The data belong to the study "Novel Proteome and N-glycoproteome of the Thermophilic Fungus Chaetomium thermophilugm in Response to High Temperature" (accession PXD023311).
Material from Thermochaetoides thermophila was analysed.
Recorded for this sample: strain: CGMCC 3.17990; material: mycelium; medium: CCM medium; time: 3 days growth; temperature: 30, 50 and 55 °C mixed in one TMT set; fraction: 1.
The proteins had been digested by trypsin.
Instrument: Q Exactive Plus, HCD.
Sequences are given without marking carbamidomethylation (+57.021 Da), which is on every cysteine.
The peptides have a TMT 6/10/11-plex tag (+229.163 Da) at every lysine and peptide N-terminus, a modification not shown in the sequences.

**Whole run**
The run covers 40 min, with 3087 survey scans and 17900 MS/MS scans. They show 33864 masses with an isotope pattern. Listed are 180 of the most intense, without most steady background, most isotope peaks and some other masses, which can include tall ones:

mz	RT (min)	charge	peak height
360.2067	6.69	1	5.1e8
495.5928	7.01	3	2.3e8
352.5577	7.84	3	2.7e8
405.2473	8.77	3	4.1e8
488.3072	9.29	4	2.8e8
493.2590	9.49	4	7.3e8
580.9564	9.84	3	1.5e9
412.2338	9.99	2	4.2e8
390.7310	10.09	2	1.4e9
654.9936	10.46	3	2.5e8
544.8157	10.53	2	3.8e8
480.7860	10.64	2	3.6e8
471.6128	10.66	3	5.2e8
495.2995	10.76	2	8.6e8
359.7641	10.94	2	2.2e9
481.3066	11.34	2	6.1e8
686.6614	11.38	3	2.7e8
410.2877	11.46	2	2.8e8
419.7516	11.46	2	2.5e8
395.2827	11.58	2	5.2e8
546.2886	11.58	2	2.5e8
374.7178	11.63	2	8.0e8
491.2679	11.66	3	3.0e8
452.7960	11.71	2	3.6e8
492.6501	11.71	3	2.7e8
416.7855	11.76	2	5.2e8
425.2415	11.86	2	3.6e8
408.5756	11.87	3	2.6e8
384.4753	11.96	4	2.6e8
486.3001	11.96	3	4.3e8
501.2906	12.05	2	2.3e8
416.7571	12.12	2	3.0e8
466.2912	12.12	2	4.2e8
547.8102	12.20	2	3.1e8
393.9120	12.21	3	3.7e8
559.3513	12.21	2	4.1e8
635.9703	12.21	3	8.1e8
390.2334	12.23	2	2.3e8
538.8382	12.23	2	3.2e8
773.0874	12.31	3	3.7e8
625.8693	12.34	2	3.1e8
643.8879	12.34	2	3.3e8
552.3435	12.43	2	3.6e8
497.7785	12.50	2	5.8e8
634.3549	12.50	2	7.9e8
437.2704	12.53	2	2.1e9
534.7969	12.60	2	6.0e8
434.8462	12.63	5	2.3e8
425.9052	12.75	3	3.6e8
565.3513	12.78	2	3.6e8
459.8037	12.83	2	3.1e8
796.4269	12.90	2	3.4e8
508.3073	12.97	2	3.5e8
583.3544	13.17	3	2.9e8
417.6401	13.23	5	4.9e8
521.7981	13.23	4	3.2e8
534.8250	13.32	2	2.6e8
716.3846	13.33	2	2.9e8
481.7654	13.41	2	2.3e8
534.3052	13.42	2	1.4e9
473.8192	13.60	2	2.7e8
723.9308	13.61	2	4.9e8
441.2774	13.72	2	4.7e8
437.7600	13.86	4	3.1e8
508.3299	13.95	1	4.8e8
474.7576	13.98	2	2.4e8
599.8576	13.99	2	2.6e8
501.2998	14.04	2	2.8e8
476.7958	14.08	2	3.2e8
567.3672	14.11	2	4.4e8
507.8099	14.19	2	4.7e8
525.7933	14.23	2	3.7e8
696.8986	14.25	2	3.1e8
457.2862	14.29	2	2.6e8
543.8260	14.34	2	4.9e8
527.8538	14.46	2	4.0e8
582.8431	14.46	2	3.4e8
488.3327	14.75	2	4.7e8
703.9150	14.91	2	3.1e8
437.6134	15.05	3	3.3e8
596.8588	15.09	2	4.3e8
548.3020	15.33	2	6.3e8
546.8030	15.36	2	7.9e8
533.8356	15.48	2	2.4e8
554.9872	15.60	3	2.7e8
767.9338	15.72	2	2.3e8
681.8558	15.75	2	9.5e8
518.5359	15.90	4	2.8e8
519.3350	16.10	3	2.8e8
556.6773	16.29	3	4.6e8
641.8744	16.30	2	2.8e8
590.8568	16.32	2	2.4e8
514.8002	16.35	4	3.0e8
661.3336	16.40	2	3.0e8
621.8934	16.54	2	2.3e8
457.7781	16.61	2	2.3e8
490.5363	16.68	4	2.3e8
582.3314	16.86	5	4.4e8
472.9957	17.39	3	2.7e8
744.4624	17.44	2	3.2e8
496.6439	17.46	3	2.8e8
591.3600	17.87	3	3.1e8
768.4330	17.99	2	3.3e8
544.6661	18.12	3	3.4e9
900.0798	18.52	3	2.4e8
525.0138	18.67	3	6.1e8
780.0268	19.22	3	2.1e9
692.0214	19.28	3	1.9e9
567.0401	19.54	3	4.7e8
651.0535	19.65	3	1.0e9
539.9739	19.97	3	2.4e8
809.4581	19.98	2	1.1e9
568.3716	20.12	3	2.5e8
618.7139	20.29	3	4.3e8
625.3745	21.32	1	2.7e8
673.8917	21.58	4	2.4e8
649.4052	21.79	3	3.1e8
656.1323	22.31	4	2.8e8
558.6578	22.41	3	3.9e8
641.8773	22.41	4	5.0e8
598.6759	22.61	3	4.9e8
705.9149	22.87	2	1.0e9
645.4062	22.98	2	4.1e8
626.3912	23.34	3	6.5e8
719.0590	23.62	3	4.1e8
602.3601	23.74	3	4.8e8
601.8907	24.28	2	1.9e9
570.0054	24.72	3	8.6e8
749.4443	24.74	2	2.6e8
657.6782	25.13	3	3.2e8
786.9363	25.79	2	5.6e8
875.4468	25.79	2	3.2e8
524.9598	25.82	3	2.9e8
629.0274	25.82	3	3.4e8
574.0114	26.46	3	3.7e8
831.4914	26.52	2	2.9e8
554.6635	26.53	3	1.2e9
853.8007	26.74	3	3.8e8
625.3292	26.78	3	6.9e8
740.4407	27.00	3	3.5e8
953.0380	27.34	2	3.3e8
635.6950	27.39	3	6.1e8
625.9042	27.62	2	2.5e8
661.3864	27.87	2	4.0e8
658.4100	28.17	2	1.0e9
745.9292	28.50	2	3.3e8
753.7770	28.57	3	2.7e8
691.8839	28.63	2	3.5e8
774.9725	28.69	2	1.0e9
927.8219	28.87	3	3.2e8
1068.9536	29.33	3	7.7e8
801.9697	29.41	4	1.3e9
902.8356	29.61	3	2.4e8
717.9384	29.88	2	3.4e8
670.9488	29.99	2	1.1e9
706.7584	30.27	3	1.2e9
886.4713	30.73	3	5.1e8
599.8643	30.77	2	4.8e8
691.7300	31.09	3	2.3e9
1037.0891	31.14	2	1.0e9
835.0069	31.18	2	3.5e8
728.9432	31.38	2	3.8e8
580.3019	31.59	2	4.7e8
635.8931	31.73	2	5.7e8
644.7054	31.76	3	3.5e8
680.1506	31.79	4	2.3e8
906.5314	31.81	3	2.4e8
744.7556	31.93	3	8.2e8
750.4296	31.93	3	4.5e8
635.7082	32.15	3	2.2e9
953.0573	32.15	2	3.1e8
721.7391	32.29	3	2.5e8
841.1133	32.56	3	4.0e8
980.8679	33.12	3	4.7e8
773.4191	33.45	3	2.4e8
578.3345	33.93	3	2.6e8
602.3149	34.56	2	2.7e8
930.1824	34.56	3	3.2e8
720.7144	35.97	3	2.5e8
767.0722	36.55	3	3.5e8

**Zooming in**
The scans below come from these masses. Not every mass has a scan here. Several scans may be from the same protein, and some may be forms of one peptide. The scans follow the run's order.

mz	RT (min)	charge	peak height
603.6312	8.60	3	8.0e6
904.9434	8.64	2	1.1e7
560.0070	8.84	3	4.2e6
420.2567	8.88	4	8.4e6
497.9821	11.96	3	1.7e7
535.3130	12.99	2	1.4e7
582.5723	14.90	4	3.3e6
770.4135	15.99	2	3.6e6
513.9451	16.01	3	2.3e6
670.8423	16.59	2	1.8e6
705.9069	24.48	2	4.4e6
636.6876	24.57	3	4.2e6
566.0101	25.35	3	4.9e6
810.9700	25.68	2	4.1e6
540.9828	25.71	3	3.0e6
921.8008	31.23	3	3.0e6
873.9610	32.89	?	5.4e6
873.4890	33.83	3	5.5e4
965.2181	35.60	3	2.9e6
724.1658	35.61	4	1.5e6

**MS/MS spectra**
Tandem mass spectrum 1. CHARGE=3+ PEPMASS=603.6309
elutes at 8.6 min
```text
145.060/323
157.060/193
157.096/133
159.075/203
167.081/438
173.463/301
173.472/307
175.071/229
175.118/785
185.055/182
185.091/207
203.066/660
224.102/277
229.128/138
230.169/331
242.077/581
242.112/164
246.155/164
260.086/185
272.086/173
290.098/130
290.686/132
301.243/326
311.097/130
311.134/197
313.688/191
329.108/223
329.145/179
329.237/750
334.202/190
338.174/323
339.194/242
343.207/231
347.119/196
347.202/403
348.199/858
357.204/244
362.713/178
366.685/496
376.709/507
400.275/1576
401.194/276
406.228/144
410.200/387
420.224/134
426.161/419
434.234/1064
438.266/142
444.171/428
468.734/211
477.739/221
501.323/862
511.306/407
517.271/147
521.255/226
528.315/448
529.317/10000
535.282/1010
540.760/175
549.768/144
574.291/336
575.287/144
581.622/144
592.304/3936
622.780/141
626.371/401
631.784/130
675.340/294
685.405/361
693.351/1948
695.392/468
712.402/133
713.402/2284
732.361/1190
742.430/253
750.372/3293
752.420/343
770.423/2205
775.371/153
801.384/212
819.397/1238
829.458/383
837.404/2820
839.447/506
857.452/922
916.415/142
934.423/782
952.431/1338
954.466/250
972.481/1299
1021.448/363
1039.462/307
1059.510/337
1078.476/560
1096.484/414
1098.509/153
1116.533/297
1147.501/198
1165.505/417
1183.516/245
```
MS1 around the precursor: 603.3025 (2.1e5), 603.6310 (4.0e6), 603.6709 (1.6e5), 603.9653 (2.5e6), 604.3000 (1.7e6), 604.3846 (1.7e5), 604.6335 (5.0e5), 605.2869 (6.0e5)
Explained peaks: 175.118 [y1 +R], 246.155 [y2 +A], 347.202 [y3 +T], 434.234 [y4 +S], 535.282 [y5 +T], 592.304 [y6 +G], 693.351 [y7 +T], 750.372 [y8 +G], 837.404 [y9 +S], 952.431 [y10 +D], 1039.462 [y11 +S], 1096.484 [y12 +G], 1183.516 [y13 +S], 329.237 [b1 +V], 400.275 [b2 +A], 529.317 [b3 +E], 626.371 [b4 +P], 713.402 [b5 +S], 770.423 [b6 +G], 857.452 [b7 +S], 972.481 [b8 +D], 1059.510 [b9 +S], 1116.533 [b10 +G], 229.128 [y2-NH3], 517.271 [y5-H2O], 574.291 [y6-H2O], 675.340 [y7-H2O], 338.174 [y7-H2O(2+)], 732.361 [y8-H2O], 366.685 [y8-H2O(2+)], 819.397 [y9-H2O], 410.200 [y9-H2O(2+)], 934.423 [y10-H2O], 1021.448 [y11-H2O], 1078.476 [y12-H2O], 1165.505 [y13-H2O], 631.784 [y14-H2O(2+)], 511.306 [b3-H2O], 695.392 [b5-H2O], 839.447 [b7-H2O], 954.466 [b8-H2O], 301.243 [a1], 501.323 [a3], 685.405 [a5], 742.430 [a6], 829.458 [a7], 145.060 [internal SG], 157.096 [internal PS-CO], 159.075 [internal GT], 167.081 [internal PS-H2O], 175.071 [internal SD-CO], 185.055 [internal SD-H2O], 185.091 [internal PS], 203.066 [internal SD], 224.102 [internal PSG-H2O], 242.077 [internal GSD-H2O], 242.112 [internal PSG], 260.086 [internal GSD], 272.086 [internal SDS-H2O], 290.098 [internal SDS], 329.145 [internal PSGS], 347.119 [internal SGSD], 444.171 [internal PSGSD], 230.169 [tag ion]
Interpretation: VAEPSGSDSGTGTSTAR [99%]
Source protein: Uncharacterized protein (CTHT_0062390, G0SE46, Chaetomium thermophilum)

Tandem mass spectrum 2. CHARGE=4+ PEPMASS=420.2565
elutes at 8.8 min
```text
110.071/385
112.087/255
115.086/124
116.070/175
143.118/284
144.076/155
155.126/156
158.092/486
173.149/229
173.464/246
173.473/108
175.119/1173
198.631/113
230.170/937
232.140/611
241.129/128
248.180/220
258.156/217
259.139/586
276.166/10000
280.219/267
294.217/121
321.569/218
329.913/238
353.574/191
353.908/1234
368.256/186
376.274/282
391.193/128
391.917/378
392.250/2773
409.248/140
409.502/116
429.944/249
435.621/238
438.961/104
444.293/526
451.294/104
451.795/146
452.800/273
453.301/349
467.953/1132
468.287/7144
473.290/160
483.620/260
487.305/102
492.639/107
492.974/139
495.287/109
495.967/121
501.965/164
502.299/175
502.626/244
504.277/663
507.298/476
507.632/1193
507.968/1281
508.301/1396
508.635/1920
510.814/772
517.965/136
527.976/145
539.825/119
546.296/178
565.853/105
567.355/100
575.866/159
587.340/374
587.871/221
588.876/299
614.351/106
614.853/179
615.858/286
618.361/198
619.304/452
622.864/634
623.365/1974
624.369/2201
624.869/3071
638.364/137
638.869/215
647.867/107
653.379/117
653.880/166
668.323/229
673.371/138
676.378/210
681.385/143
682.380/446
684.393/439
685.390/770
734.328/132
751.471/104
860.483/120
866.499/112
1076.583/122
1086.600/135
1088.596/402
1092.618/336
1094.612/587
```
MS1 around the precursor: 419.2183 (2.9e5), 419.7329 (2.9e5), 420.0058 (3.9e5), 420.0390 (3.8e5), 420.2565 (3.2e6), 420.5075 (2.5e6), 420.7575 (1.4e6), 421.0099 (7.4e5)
Explained peaks: 175.119 [y1 +R], 276.166 [y2 +T], 391.193 [y3 +D], 504.277 [y4 +L], 619.304 [y5 +D], 734.328 [y6 +D], 546.296 [y7(2+) +K], 294.217 [b1(2+) +K], 353.908 [b3(3+) +KD], 587.871 [b4(2+) +D], 392.250 [b4(3+)], 429.944 [b5(3+) +L], 468.287 [b6(3+) +D], 501.965 [b7(3+) +T], 158.092 [y1-NH3], 258.156 [y2-H2O], 259.139 [y2-NH3], 473.290 [internal KD], 112.087 [imm(R-NH3)], 230.170 [tag ion], 502.299 [b7(3+) M+1]
Interpretation: KKDDLDTR [99%]
Source protein: Brix domain-containing protein (CTHT_0004820, G0RXZ3, Chaetomium thermophilum)

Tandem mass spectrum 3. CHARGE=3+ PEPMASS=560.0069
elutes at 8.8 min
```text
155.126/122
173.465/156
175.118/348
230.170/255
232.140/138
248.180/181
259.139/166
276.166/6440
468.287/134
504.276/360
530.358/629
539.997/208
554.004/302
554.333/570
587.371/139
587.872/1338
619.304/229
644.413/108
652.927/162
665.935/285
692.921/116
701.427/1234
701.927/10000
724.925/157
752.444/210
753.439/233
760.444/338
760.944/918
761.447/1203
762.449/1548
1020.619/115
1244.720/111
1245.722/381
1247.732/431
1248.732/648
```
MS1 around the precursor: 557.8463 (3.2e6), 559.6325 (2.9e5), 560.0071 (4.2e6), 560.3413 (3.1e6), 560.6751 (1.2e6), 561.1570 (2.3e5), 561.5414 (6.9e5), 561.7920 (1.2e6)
The same neutral mass as scan 2, in a different charge state and at about the same time. Recurring here: that scan's b4(2+), y1, y2, y4 and y5.
Explained peaks: 175.118 [y1 +R], 276.166 [y2 +T], 504.276 [y4 +LD], 619.304 [y5 +D], 530.358 [b3(2+) +KKD], 587.872 [b4(2+) +D], 644.413 [b5(2+) +L], 701.927 [b6(2+) +D], 752.444 [b7(2+) +T], 259.139 [y2-NH3], 692.921 [b6-H2O(2+)], 554.004 [parent-H2O(3+)], 554.333 [parent-NH3(3+)], 230.170 [tag ion]
Interpretation: KKDDLDTR [99%]
Source protein: Brix domain-containing protein (CTHT_0004820, G0RXZ3, Chaetomium thermophilum)

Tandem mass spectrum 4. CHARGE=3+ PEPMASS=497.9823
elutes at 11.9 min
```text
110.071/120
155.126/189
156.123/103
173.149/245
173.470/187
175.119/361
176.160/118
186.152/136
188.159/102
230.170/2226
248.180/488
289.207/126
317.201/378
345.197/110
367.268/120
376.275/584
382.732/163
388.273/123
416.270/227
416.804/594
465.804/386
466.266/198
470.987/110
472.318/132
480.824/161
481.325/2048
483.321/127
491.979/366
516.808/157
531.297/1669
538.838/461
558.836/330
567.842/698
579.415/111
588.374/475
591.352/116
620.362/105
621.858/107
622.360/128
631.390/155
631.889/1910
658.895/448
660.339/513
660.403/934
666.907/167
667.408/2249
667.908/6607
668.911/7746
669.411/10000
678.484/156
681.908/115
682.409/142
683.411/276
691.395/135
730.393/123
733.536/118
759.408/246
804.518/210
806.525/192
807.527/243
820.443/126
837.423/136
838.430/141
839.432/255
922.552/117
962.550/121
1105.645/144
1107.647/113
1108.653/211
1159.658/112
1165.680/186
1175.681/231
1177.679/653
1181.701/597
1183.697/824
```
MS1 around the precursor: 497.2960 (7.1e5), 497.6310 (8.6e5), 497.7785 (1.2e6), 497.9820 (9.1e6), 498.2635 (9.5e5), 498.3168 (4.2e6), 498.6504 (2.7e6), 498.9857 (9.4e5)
Explained peaks: 376.275 [y1 +K], 733.536 [y2 +K], 367.268 [y2(2+)], 416.804 [y3(2+) +V], 481.325 [y4(2+) +E], 538.838 [y5(2+) +D], 588.374 [y6(2+) +V], 317.201 [b1 +S], 416.270 [b2 +V], 531.297 [b3 +D], 660.339 [b4 +E], 759.408 [b5 +V], 558.836 [b6(2+) +K], 472.318 [y4-H2O(2+)], 289.207 [a1], 388.273 [a2], 491.979 [parent-H2O(3+)], 230.170 [tag ion]
Interpretation: SVDEVKK [99%]
Source protein: Eukaryotic translation initiation factor 3 subunit K (CTHT_0019100, G0S2Z7, Chaetomium thermophilum)

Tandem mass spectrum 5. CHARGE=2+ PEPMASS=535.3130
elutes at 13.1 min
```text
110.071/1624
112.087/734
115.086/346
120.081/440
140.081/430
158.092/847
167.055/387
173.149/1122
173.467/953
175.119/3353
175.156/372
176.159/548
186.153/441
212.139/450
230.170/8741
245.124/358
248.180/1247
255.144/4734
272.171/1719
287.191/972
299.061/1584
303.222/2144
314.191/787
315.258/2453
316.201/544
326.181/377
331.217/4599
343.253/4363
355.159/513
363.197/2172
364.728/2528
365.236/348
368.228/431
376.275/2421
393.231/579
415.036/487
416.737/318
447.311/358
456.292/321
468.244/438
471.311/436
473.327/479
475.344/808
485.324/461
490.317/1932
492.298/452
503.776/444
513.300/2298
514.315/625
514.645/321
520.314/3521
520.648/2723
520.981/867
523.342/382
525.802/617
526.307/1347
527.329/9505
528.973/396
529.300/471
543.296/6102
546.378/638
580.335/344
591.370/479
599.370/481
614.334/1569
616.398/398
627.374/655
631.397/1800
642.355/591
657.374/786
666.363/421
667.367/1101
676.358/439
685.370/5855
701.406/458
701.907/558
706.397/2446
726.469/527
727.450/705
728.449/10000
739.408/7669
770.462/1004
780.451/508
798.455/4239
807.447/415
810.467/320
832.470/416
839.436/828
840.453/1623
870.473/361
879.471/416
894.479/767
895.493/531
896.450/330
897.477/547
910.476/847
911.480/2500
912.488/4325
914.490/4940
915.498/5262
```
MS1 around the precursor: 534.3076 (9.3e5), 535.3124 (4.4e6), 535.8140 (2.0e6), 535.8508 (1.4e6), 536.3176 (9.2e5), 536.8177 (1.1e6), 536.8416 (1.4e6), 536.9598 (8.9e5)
Explained peaks: 175.119 [y1 +R], 272.171 [y2 +P], 456.292 [y4 +AL], 527.329 [y5 +A], 642.355 [y6 +D], 739.408 [y7 +P], 331.217 [b1 +T], 543.296 [b3 +PD], 614.334 [b4 +A], 685.370 [b5 +A], 798.455 [b6 +L], 158.092 [y1-NH3], 255.144 [y2-NH3], 368.228 [y3-NH3], 780.451 [b6-H2O], 303.222 [a1], 657.374 [a5], 770.462 [a6], 526.307 [parent-H2O(2+)], 355.159 [internal PDAA], 468.244 [internal PDAAL], 112.087 [imm(R-NH3)], 230.170 [tag ion]
Interpretation: TPDAALPR [99%]
Source protein: Cleavage and polyadenylation specificity factor subunit 2 (CTHT_0017020, G0S2F2, Chaetomium thermophilum)
Probable second peptide in the scan: YVVDTSR, 2+, precursor 534.80. Ions: 363.197 [y3], 492.298 [b2], 591.370 [b3], 676.358 [y6], 706.397 [b4], 807.447 [b5], 894.479 [b6]

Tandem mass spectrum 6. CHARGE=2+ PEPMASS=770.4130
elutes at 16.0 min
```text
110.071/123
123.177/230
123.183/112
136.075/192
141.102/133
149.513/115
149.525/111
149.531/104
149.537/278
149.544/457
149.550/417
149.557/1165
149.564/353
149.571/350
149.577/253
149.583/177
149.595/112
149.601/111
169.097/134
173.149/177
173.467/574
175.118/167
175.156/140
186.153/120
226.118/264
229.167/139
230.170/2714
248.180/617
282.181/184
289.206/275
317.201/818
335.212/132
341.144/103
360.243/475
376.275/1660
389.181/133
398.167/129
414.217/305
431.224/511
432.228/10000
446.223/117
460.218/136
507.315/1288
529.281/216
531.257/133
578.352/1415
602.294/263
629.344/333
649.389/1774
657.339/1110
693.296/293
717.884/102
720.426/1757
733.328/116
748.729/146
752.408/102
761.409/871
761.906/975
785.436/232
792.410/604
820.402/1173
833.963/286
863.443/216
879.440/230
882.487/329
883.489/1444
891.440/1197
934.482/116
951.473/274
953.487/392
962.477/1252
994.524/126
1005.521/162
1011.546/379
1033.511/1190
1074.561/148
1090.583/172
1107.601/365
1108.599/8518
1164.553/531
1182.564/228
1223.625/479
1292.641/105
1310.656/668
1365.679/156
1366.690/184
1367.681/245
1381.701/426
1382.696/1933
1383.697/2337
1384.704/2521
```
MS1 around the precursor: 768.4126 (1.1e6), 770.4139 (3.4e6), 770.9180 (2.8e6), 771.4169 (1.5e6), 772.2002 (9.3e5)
Explained peaks: 376.275 [y1 +K], 507.315 [y2 +M], 578.352 [y3 +A], 649.389 [y4 +A], 720.426 [y5 +A], 883.489 [y6 +Y], 1011.546 [y7 +Q], 1108.599 [y8 +P], 1223.625 [y9 +D], 317.201 [b1 +S], 432.228 [b2 +D], 529.281 [b3 +P], 657.339 [b4 +Q], 820.402 [b5 +Y], 891.440 [b6 +A], 962.477 [b7 +A], 1033.511 [b8 +A], 1164.553 [b9 +M], 994.524 [y7-NH3], 414.217 [b2-H2O], 289.206 [a1], 629.344 [a4], 792.410 [a5], 863.443 [a6], 934.482 [a7], 1005.521 [a8], 761.409 [parent-H2O(2+)], 761.906 [parent-NH3(2+)], 226.118 [internal PQ], 341.144 [internal DPQ], 389.181 [internal PQY], 460.218 [internal PQYA], 531.257 [internal PQYAA], 602.294 [internal PQYAAA], 136.075 [imm(Y)], 230.170 [tag ion]
Interpretation: SDPQYAAAMK [99%]
Source protein: DNA-directed RNA polymerase subunit (CTHT_0058480, G0SCU7, Chaetomium thermophilum)

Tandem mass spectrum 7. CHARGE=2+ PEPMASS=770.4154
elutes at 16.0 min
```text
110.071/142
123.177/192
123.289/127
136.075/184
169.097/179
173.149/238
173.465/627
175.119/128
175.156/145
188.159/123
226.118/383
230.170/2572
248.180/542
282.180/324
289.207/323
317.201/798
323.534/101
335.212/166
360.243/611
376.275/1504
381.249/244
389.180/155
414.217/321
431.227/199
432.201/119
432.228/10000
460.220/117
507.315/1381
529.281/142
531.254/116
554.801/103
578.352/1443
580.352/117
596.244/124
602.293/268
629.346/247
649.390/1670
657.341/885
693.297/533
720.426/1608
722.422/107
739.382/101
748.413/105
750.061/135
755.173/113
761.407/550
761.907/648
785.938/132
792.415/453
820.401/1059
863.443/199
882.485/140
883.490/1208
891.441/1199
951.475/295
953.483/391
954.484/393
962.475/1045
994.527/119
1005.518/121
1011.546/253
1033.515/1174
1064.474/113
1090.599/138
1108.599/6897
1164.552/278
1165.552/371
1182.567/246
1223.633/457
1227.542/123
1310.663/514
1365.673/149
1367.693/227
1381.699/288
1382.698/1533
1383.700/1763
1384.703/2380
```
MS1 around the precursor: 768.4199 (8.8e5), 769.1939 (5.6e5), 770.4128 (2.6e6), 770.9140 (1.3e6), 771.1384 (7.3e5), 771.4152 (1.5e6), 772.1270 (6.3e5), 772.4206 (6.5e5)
Same precursor as scan 6 and at about the same time. Shared peaks include that scan's y2, y3, y4, y5, y6, y7, y8 and y9.
Explained peaks: 376.275 [y1 +K], 507.315 [y2 +M], 578.352 [y3 +A], 649.390 [y4 +A], 720.426 [y5 +A], 883.490 [y6 +Y], 1011.546 [y7 +Q], 1108.599 [y8 +P], 554.801 [y8(2+)], 1223.633 [y9 +D], 317.201 [b1 +S], 432.228 [b2 +D], 529.281 [b3 +P], 657.341 [b4 +Q], 820.401 [b5 +Y], 891.441 [b6 +A], 962.475 [b7 +A], 1033.515 [b8 +A], 1164.552 [b9 +M], 994.527 [y7-NH3], 414.217 [b2-H2O], 289.207 [a1], 629.346 [a4], 863.443 [a6], 1005.518 [a8], 761.407 [parent-H2O(2+)], 761.907 [parent-NH3(2+)], 226.118 [internal PQ], 389.180 [internal PQY], 460.220 [internal PQYA], 531.254 [internal PQYAA], 602.293 [internal PQYAAA], 136.075 [imm(Y)], 230.170 [tag ion], 1165.552 [b9 M+1]
Interpretation: SDPQYAAAMK [99%]
Source protein: DNA-directed RNA polymerase subunit (CTHT_0058480, G0SCU7, Chaetomium thermophilum)

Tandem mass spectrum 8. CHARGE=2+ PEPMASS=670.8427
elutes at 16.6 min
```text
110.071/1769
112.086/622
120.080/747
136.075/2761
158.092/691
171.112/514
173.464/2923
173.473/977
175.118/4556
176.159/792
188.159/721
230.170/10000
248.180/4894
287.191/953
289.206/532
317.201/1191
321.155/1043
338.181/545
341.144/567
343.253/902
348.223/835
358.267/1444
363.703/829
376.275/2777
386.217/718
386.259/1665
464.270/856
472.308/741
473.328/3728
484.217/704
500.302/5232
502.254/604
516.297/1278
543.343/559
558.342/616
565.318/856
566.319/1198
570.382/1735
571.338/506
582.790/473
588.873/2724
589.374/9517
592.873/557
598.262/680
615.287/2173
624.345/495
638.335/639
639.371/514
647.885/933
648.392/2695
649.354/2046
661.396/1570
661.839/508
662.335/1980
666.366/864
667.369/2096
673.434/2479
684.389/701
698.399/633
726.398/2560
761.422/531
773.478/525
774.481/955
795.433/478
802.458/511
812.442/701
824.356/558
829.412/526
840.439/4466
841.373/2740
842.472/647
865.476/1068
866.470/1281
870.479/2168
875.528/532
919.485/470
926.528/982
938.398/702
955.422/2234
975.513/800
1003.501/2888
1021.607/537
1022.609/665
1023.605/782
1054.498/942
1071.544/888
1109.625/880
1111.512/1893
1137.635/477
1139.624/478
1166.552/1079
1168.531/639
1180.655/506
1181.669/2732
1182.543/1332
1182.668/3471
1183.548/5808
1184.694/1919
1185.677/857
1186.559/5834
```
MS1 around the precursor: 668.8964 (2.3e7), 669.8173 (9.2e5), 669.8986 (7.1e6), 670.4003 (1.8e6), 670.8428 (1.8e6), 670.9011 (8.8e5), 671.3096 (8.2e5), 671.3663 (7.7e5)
Explained peaks: 175.118 [y1 +R], 338.181 [y2 +Y], 615.287 [y4 +NY], 955.422 [y7 +NPE], 1054.498 [y8 +V], 287.191 [b1 +G], 386.259 [b2 +V], 500.302 [b3 +N], 726.398 [b5 +PE], 840.439 [b6 +N], 1003.501 [b7 +Y], 158.092 [y1-NH3], 321.155 [y2-NH3], 484.217 [y3-NH3], 598.262 [y4-NH3], 824.356 [y6-NH3], 938.398 [y7-NH3], 358.267 [a2], 472.308 [a3], 698.399 [a5], 812.442 [a6], 975.513 [a7], 661.839 [parent-H2O(2+)], 662.335 [parent-NH3(2+)], 341.144 [internal NPE], 112.086 [imm(R-NH3)], 136.075 [imm(Y)], 230.170 [tag ion]
Interpretation: GVNPENYYR [99%]
Source protein: PNPLA domain-containing protein (CTHT_0050810, G0SD49, Chaetomium thermophilum)

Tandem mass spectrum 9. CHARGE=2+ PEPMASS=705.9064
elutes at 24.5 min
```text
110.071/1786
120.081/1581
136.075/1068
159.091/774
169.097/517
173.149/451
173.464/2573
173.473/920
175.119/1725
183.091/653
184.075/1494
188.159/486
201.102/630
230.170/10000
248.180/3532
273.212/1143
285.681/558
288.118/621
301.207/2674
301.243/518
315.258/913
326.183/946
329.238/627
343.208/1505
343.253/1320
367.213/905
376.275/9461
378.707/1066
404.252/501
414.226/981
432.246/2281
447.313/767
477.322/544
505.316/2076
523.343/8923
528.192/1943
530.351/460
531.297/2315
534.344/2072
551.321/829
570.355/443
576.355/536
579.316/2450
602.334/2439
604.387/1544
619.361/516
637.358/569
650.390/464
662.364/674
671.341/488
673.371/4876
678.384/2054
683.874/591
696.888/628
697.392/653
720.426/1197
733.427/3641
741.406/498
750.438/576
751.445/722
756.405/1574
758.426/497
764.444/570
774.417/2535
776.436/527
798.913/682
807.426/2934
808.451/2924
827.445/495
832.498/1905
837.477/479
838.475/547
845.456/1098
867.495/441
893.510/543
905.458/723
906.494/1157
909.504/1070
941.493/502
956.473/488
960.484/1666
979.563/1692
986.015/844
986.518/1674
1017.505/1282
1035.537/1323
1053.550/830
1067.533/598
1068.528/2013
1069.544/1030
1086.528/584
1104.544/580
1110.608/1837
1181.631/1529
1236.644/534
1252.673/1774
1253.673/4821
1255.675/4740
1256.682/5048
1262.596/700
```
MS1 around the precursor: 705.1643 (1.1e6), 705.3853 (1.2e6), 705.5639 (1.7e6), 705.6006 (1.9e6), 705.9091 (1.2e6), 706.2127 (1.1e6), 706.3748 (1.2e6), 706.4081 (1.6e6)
Explained peaks: 376.275 [y1 +K], 505.316 [y2 +E], 604.387 [y3 +V], 733.427 [y4 +E], 832.498 [y5 +V], 979.563 [y6 +F], 1110.608 [y7 +M], 301.207 [b1 +A], 432.246 [b2 +M], 579.316 [b3 +F], 678.384 [b4 +V], 807.426 [b5 +E], 906.494 [b6 +V], 1035.537 [b7 +E], 273.212 [a1], 404.252 [a2], 551.321 [a3], 650.390 [a4], 697.392 [parent-NH3(2+)], 120.081 [imm(F)], 230.170 [tag ion]
Interpretation: AMFVEVEK [99%]
Source protein: Bromo domain-containing protein (CTHT_0015200, G0S1X6, Chaetomium thermophilum)

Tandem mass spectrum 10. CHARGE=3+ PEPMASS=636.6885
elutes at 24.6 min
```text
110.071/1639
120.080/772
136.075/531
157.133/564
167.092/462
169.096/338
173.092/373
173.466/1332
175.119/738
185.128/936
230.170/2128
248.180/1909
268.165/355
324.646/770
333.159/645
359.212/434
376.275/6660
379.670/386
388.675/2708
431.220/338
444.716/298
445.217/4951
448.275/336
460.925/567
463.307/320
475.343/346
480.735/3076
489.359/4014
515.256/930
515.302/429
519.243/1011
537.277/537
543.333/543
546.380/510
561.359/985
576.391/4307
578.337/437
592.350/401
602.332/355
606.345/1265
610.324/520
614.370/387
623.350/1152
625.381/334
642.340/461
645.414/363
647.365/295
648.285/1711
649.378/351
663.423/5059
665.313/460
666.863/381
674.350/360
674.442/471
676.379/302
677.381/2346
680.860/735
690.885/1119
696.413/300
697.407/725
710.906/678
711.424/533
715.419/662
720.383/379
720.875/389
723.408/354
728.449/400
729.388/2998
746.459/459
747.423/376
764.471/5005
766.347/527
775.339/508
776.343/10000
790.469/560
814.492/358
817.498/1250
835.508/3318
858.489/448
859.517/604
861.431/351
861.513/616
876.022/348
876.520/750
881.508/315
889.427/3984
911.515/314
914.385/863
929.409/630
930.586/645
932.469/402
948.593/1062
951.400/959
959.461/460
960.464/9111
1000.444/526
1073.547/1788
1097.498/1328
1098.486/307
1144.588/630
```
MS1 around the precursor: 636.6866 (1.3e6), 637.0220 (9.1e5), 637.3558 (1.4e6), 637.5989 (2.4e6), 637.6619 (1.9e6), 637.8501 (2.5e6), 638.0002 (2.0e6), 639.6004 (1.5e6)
Explained peaks: 376.275 [y1 +K], 489.359 [y2 +L], 576.391 [y3 +S], 663.423 [y4 +S], 764.471 [y5 +T], 835.508 [y6 +A], 948.593 [y7 +L], 359.212 [b1 +E], 519.243 [b2 +C], 648.285 [b3 +E], 776.343 [b4 +Q], 889.427 [b5 +L], 960.464 [b6 +A], 1073.547 [b7 +L], 1144.588 [b8 +A], 645.414 [y4-H2O], 746.459 [y5-H2O], 817.498 [y6-H2O], 930.586 [y7-H2O], 861.431 [a5], 932.469 [a6], 157.133 [internal LA-CO], 173.092 [internal AT], 185.128 [internal LA], 230.170 [tag ion]
Interpretation: ECEQLALATSSLK [99%]
Source protein: ATP dependent RNA helicase (Dob1)-like protein (CTHT_0001850, G0RZ64, Chaetomium thermophilum)

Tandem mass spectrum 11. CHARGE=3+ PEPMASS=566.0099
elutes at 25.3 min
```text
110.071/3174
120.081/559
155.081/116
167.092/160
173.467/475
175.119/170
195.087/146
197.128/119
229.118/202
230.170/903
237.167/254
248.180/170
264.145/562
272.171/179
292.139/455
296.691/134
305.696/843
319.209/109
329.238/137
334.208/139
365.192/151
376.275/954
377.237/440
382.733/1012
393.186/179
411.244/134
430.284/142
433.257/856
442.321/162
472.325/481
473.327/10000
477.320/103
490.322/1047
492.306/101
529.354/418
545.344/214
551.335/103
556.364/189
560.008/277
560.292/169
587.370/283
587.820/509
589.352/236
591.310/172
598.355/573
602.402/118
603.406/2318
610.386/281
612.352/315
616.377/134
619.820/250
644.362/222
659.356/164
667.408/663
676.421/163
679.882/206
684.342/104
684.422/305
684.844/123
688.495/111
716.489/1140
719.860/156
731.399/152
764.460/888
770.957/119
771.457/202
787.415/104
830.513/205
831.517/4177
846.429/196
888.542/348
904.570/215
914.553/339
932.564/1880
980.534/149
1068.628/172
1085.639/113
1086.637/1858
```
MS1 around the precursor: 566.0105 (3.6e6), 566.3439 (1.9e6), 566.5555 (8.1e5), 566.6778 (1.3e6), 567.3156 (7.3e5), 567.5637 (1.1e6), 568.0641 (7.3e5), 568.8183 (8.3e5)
Explained peaks: 376.275 [y1 +K], 473.327 [y2 +P], 237.167 [y2(2+)], 610.386 [y3 +H], 305.696 [y3(2+)], 667.408 [y4 +G], 334.208 [y4(2+)], 764.460 [y5 +P], 382.733 [y5(2+)], 433.257 [y6(2+) +T], 980.534 [y7 +D], 377.237 [b1 +F], 490.322 [b2 +L], 603.406 [b3 +L], 716.489 [b4 +I], 831.517 [b5 +D], 932.564 [b6 +T], 1086.637 [b8 +PG], 612.352 [b9(2+) +H], 914.553 [b6-H2O], 1068.628 [b8-H2O], 688.495 [a4], 904.570 [a6], 560.008 [parent-H2O(3+)], 155.081 [internal PG], 167.092 [internal GH-CO], 195.087 [internal GH], 229.118 [internal ID], 292.139 [internal PGH], 393.186 [internal TPGH], 110.071 [imm(H)], 120.081 [imm(F)], 230.170 [tag ion]
Interpretation: FLLIDTPGHPK [99%]
Source protein: Signal recognition particle receptor subunit beta (CTHT_0022040, G0S401, Chaetomium thermophilum)

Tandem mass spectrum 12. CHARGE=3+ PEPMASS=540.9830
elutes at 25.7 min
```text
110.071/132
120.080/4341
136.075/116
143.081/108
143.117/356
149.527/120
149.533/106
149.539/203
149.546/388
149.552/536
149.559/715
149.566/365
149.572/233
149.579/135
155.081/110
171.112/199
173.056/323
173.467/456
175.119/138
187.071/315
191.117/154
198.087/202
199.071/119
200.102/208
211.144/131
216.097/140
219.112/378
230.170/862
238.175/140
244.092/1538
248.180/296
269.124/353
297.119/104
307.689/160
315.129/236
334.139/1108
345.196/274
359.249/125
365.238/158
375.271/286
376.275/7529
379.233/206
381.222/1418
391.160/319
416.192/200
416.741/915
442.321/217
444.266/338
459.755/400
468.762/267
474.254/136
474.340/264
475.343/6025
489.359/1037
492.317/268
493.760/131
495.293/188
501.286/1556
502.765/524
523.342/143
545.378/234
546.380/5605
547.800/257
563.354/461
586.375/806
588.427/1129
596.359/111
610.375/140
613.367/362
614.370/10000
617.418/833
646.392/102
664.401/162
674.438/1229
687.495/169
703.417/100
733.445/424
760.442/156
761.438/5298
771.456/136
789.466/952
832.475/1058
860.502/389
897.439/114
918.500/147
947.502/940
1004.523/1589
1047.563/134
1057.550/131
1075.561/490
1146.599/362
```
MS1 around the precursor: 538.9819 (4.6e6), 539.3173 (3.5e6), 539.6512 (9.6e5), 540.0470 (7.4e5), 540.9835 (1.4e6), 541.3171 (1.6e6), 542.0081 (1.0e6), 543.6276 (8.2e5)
Explained peaks: 376.275 [y1 +K], 475.343 [y2 +V], 238.175 [y2(2+)], 546.380 [y3 +A], 617.418 [y4 +A], 674.438 [y5 +G], 789.466 [y6 +D], 860.502 [y7 +A], 345.196 [b1 +D], 444.266 [b2 +V], 501.286 [b3 +G], 614.370 [b4 +L], 761.438 [b5 +F], 832.475 [b6 +A], 947.502 [b7 +D], 1004.523 [b8 +G], 1075.561 [b9 +A], 1146.599 [b10 +A], 359.249 [y1-NH3], 771.456 [y6-H2O], 596.359 [b4-H2O], 1057.550 [b9-H2O], 586.375 [a4], 733.445 [a5], 1047.563 [a9], 143.081 [internal AA], 143.117 [internal GL-CO], 171.112 [internal GL], 173.056 [internal DG], 187.071 [internal AD], 191.117 [internal FA-CO], 200.102 [internal GAA], 219.112 [internal FA], 244.092 [internal ADG], 315.129 [internal ADGA], 334.139 [internal FAD], 391.160 [internal FADG], 120.080 [imm(F)], 230.170 [tag ion]
Interpretation: DVGLFADGAAVK [99%]
Source protein: Threonine dehydratase (CTHT_0048140, G0SAX5, Chaetomium thermophilum)

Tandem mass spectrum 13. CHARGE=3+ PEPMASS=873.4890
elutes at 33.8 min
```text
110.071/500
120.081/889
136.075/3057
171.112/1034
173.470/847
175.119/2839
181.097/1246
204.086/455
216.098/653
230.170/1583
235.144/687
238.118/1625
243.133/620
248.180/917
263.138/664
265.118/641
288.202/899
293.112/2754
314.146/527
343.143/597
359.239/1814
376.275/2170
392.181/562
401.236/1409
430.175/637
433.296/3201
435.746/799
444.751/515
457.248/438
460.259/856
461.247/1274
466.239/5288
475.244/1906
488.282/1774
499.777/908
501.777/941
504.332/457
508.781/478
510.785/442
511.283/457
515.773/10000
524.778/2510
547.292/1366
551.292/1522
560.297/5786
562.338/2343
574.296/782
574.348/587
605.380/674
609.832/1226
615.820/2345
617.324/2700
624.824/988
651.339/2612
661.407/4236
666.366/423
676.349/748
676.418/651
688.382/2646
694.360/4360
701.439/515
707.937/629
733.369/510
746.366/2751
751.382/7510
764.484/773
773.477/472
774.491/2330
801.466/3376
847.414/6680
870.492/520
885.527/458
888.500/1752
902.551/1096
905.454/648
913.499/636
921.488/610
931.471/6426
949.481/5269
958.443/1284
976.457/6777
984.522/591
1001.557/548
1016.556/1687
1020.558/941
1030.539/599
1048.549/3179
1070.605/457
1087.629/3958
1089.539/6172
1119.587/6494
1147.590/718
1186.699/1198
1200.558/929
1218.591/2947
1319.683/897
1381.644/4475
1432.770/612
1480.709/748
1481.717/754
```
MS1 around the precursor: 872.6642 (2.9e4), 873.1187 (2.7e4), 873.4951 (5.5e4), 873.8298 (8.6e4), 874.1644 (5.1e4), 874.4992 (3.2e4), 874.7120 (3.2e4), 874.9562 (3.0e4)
Explained peaks: 376.275 [y1 +K], 433.296 [y2 +G], 562.338 [y3 +E], 661.407 [y4 +V], 774.491 [y5 +I], 902.551 [y6 +Q], 1087.629 [y8 +GQ], 1186.699 [y9 +V], 688.382 [b5], 801.466 [b6 +I], 888.500 [b7 +S], 1016.556 [b8 +Q], 1147.590 [b9 +M], 1319.683 [b11 +TA], 1432.770 [b12 +L], 885.527 [y6-NH3], 1070.605 [y8-NH3], 870.492 [b7-H2O], 230.170 [tag ion]
Interpretation: GSSINISQMTALVGQQIVEGK [99%]
Source protein: DNA-directed RNA polymerase subunit (CTHT_0058480, G0SCU7, Chaetomium thermophilum)

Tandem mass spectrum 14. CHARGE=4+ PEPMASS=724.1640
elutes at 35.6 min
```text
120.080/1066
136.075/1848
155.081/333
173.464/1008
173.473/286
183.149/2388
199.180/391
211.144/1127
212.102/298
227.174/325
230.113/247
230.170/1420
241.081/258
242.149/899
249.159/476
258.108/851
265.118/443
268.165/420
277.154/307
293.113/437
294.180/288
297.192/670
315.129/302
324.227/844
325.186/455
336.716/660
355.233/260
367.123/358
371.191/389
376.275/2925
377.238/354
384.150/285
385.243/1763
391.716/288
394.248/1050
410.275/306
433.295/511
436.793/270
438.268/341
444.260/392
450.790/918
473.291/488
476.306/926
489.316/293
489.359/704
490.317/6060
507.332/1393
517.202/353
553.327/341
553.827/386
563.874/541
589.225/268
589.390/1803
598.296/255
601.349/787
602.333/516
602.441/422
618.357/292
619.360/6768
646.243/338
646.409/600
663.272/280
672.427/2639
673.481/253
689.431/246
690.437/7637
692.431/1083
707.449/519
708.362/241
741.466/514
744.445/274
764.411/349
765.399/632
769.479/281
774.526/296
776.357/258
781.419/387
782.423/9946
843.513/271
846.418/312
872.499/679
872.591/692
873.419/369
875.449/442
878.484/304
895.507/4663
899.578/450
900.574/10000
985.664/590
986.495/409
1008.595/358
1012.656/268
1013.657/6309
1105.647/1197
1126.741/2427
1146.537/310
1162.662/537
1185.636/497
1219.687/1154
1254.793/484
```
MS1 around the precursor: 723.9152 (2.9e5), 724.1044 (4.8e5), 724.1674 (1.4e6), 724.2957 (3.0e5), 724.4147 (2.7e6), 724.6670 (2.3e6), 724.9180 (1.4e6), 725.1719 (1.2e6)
Explained peaks: 376.275 [y1 +K], 490.317 [y2 +N], 619.360 [y3 +E], 782.423 [y4 +Y], 391.716 [y4(2+)], 895.507 [y5 +L], 1008.595 [y6 +I], 1105.647 [y7 +P], 553.327 [y7(2+)], 1162.662 [y8 +G], 1219.687 [y9 +G], 377.238 [b1 +F], 476.306 [b2 +V], 589.390 [b3 +L], 690.437 [b4 +T], 900.574 [b6 +PI], 1013.657 [b7 +I], 1126.741 [b8 +I], 1254.793 [b9 +Q], 473.291 [y2-NH3], 601.349 [y3-H2O], 602.333 [y3-NH3], 764.411 [y4-H2O], 765.399 [y4-NH3], 878.484 [y5-NH3], 875.449 [y14-H2O(2+)], 672.427 [b4-H2O], 769.479 [b5-H2O], 985.664 [a7], 155.081 [internal GP], 183.149 [internal PI-CO], 199.180 [internal II-CO], 211.144 [internal PI], 212.102 [internal GGP], 227.174 [internal II], 230.113 [internal QE-CO], 242.149 [internal IQ], 249.159 [internal LY-CO], 258.108 [internal QE], 265.118 [internal YE-CO], 268.165 [internal GPI], 277.154 [internal LY], 293.113 [internal YE], 315.129 [internal QEG], 324.227 [internal PII], 325.186 [internal GGPI], 355.233 [internal IIQ], 371.191 [internal IQE], 120.080 [imm(F)], 136.075 [imm(Y)], 230.170 [tag ion], 553.827 [y7(2+) M+1]
Interpretation: FVLTPIIIQEGSFGGPILYENK [99%]
Source protein: Brix domain-containing protein (CTHT_0004820, G0RXZ3, Chaetomium thermophilum)

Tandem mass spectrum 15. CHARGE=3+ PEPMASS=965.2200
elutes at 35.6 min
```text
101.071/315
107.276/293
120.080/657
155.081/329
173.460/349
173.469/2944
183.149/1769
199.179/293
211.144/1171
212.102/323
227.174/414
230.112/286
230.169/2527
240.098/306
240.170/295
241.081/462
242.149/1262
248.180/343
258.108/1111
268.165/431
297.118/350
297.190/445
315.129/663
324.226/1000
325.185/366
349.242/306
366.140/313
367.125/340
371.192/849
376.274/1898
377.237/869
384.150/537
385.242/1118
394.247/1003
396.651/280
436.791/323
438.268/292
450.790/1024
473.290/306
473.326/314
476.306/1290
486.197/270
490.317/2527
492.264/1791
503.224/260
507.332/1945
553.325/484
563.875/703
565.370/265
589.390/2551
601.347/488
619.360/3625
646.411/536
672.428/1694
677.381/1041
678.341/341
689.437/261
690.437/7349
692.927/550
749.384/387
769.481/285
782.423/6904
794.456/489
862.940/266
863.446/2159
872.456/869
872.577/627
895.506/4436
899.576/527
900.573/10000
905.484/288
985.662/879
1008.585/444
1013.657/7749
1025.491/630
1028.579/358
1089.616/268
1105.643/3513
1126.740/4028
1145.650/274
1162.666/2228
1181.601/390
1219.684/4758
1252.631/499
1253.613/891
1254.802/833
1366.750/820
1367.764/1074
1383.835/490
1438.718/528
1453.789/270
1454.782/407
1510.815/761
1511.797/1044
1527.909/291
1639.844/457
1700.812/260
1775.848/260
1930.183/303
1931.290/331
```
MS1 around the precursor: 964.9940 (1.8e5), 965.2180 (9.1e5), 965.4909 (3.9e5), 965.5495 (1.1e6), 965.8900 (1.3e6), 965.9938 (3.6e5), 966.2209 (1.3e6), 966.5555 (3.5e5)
The same neutral mass as scan 14, in a different charge state and at about the same time. Shared peaks include scan 14's y3, y4, y5, y6, y7, y7(2+), y8 and y9.
Explained peaks: 376.274 [y1 +K], 490.317 [y2 +N], 619.360 [y3 +E], 782.423 [y4 +Y], 895.506 [y5 +L], 1008.585 [y6 +I], 1105.643 [y7 +P], 553.325 [y7(2+)], 1162.666 [y8 +G], 1219.684 [y9 +G], 1366.750 [y10 +F], 1453.789 [y11 +S], 1510.815 [y12 +G], 1639.844 [y13 +E], 377.237 [b1 +F], 476.306 [b2 +V], 589.390 [b3 +L], 690.437 [b4 +T], 900.573 [b6 +PI], 1013.657 [b7 +I], 1126.740 [b8 +I], 1254.802 [b9 +Q], 1383.835 [b10 +E], 473.290 [y2-NH3], 601.347 [y3-H2O], 672.428 [b4-H2O], 769.481 [b5-H2O], 349.242 [a1], 872.577 [a6], 985.662 [a7], 155.081 [internal GP], 183.149 [internal PI-CO], 199.179 [internal II-CO], 211.144 [internal PI], 212.102 [internal GGP], 227.174 [internal II], 230.112 [internal QE-CO], 240.098 [internal QE-H2O], 242.149 [internal IQ], 258.108 [internal QE], 268.165 [internal GPI], 297.118 [internal QEG-H2O], 315.129 [internal QEG], 324.226 [internal PII], 325.185 [internal GGPI], 371.192 [internal IQE], 565.370 [internal PIIIQ], 101.071 [imm(Q)], 120.080 [imm(F)], 230.169 [tag ion], 1367.764 [y10 M+1], 1454.782 [y11 M+1]
Interpretation: FVLTPIIIQEGSFGGPILYENK [99%]
Source protein: Brix domain-containing protein (CTHT_0004820, G0RXZ3, Chaetomium thermophilum)
Probable second peptide in the scan: FDWAFEIDKDW, 2+, precursor 965.49. Ions: 492.264 [b2], 677.381 [y3], 678.341 [b3], 749.384 [b4], 1025.491 [b6], 1181.601 [y7], 1252.631 [y8], 1438.718 [y9]

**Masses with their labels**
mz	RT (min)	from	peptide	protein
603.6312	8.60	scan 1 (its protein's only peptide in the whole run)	VAEPSGSDSGTGTSTAR	Uncharacterized protein (G0SE46) (rests on one peptide)
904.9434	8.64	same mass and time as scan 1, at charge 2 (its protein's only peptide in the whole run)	VAEPSGSDSGTGTSTAR	Uncharacterized protein (G0SE46) (rests on one peptide)
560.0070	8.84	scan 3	KKDDLDTR	Brix domain-containing protein (G0RXZ3)
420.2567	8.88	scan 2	KKDDLDTR	Brix domain-containing protein (G0RXZ3)
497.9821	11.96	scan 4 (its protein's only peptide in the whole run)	SVDEVKK	Eukaryotic translation initiation factor 3 subunit K (G0S2Z7) (rests on one peptide)
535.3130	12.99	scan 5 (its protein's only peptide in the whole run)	TPDAALPR	Cleavage and polyadenylation specificity factor subunit 2 (G0S2F2) (rests on one peptide)
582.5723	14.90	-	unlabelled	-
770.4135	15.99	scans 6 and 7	SDPQYAAAMK	DNA-directed RNA polymerase subunit (G0SCU7)
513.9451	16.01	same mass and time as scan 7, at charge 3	SDPQYAAAMK	DNA-directed RNA polymerase subunit (G0SCU7)
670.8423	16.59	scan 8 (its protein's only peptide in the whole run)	GVNPENYYR	PNPLA domain-containing protein (G0SD49) (rests on one peptide)
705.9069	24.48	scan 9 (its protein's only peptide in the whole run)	AMFVEVEK	Bromo domain-containing protein (G0S1X6) (rests on one peptide)
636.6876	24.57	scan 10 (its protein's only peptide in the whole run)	ECEQLALATSSLK	ATP dependent RNA helicase (Dob1)-like protein (G0RZ64) (rests on one peptide)
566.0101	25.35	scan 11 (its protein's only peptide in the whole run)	FLLIDTPGHPK	Signal recognition particle receptor subunit beta (G0S401) (rests on one peptide)
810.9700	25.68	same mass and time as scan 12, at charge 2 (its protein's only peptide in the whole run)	DVGLFADGAAVK	Threonine dehydratase (G0SAX5) (rests on one peptide)
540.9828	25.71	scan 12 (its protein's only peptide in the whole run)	DVGLFADGAAVK	Threonine dehydratase (G0SAX5) (rests on one peptide)
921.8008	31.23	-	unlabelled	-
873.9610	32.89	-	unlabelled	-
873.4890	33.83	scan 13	GSSINISQMTALVGQQIVEGK	DNA-directed RNA polymerase subunit (G0SCU7)
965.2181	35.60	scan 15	FVLTPIIIQEGSFGGPILYENK	Brix domain-containing protein (G0RXZ3)
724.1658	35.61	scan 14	FVLTPIIIQEGSFGGPILYENK	Brix domain-containing protein (G0RXZ3)

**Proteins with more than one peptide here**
- Scans 2, 3, 14 and 15: 2 peptides of Brix domain-containing protein (CTHT_0004820, G0RXZ3, Chaetomium thermophilum). These scans cover residues 238-259 and 305-312 of its 316 residues.
- Scans 6, 7 and 13: 2 peptides of DNA-directed RNA polymerase subunit (CTHT_0058480, G0SCU7, Chaetomium thermophilum). These scans cover residues 120-129 and 769-789 of its 1756 residues.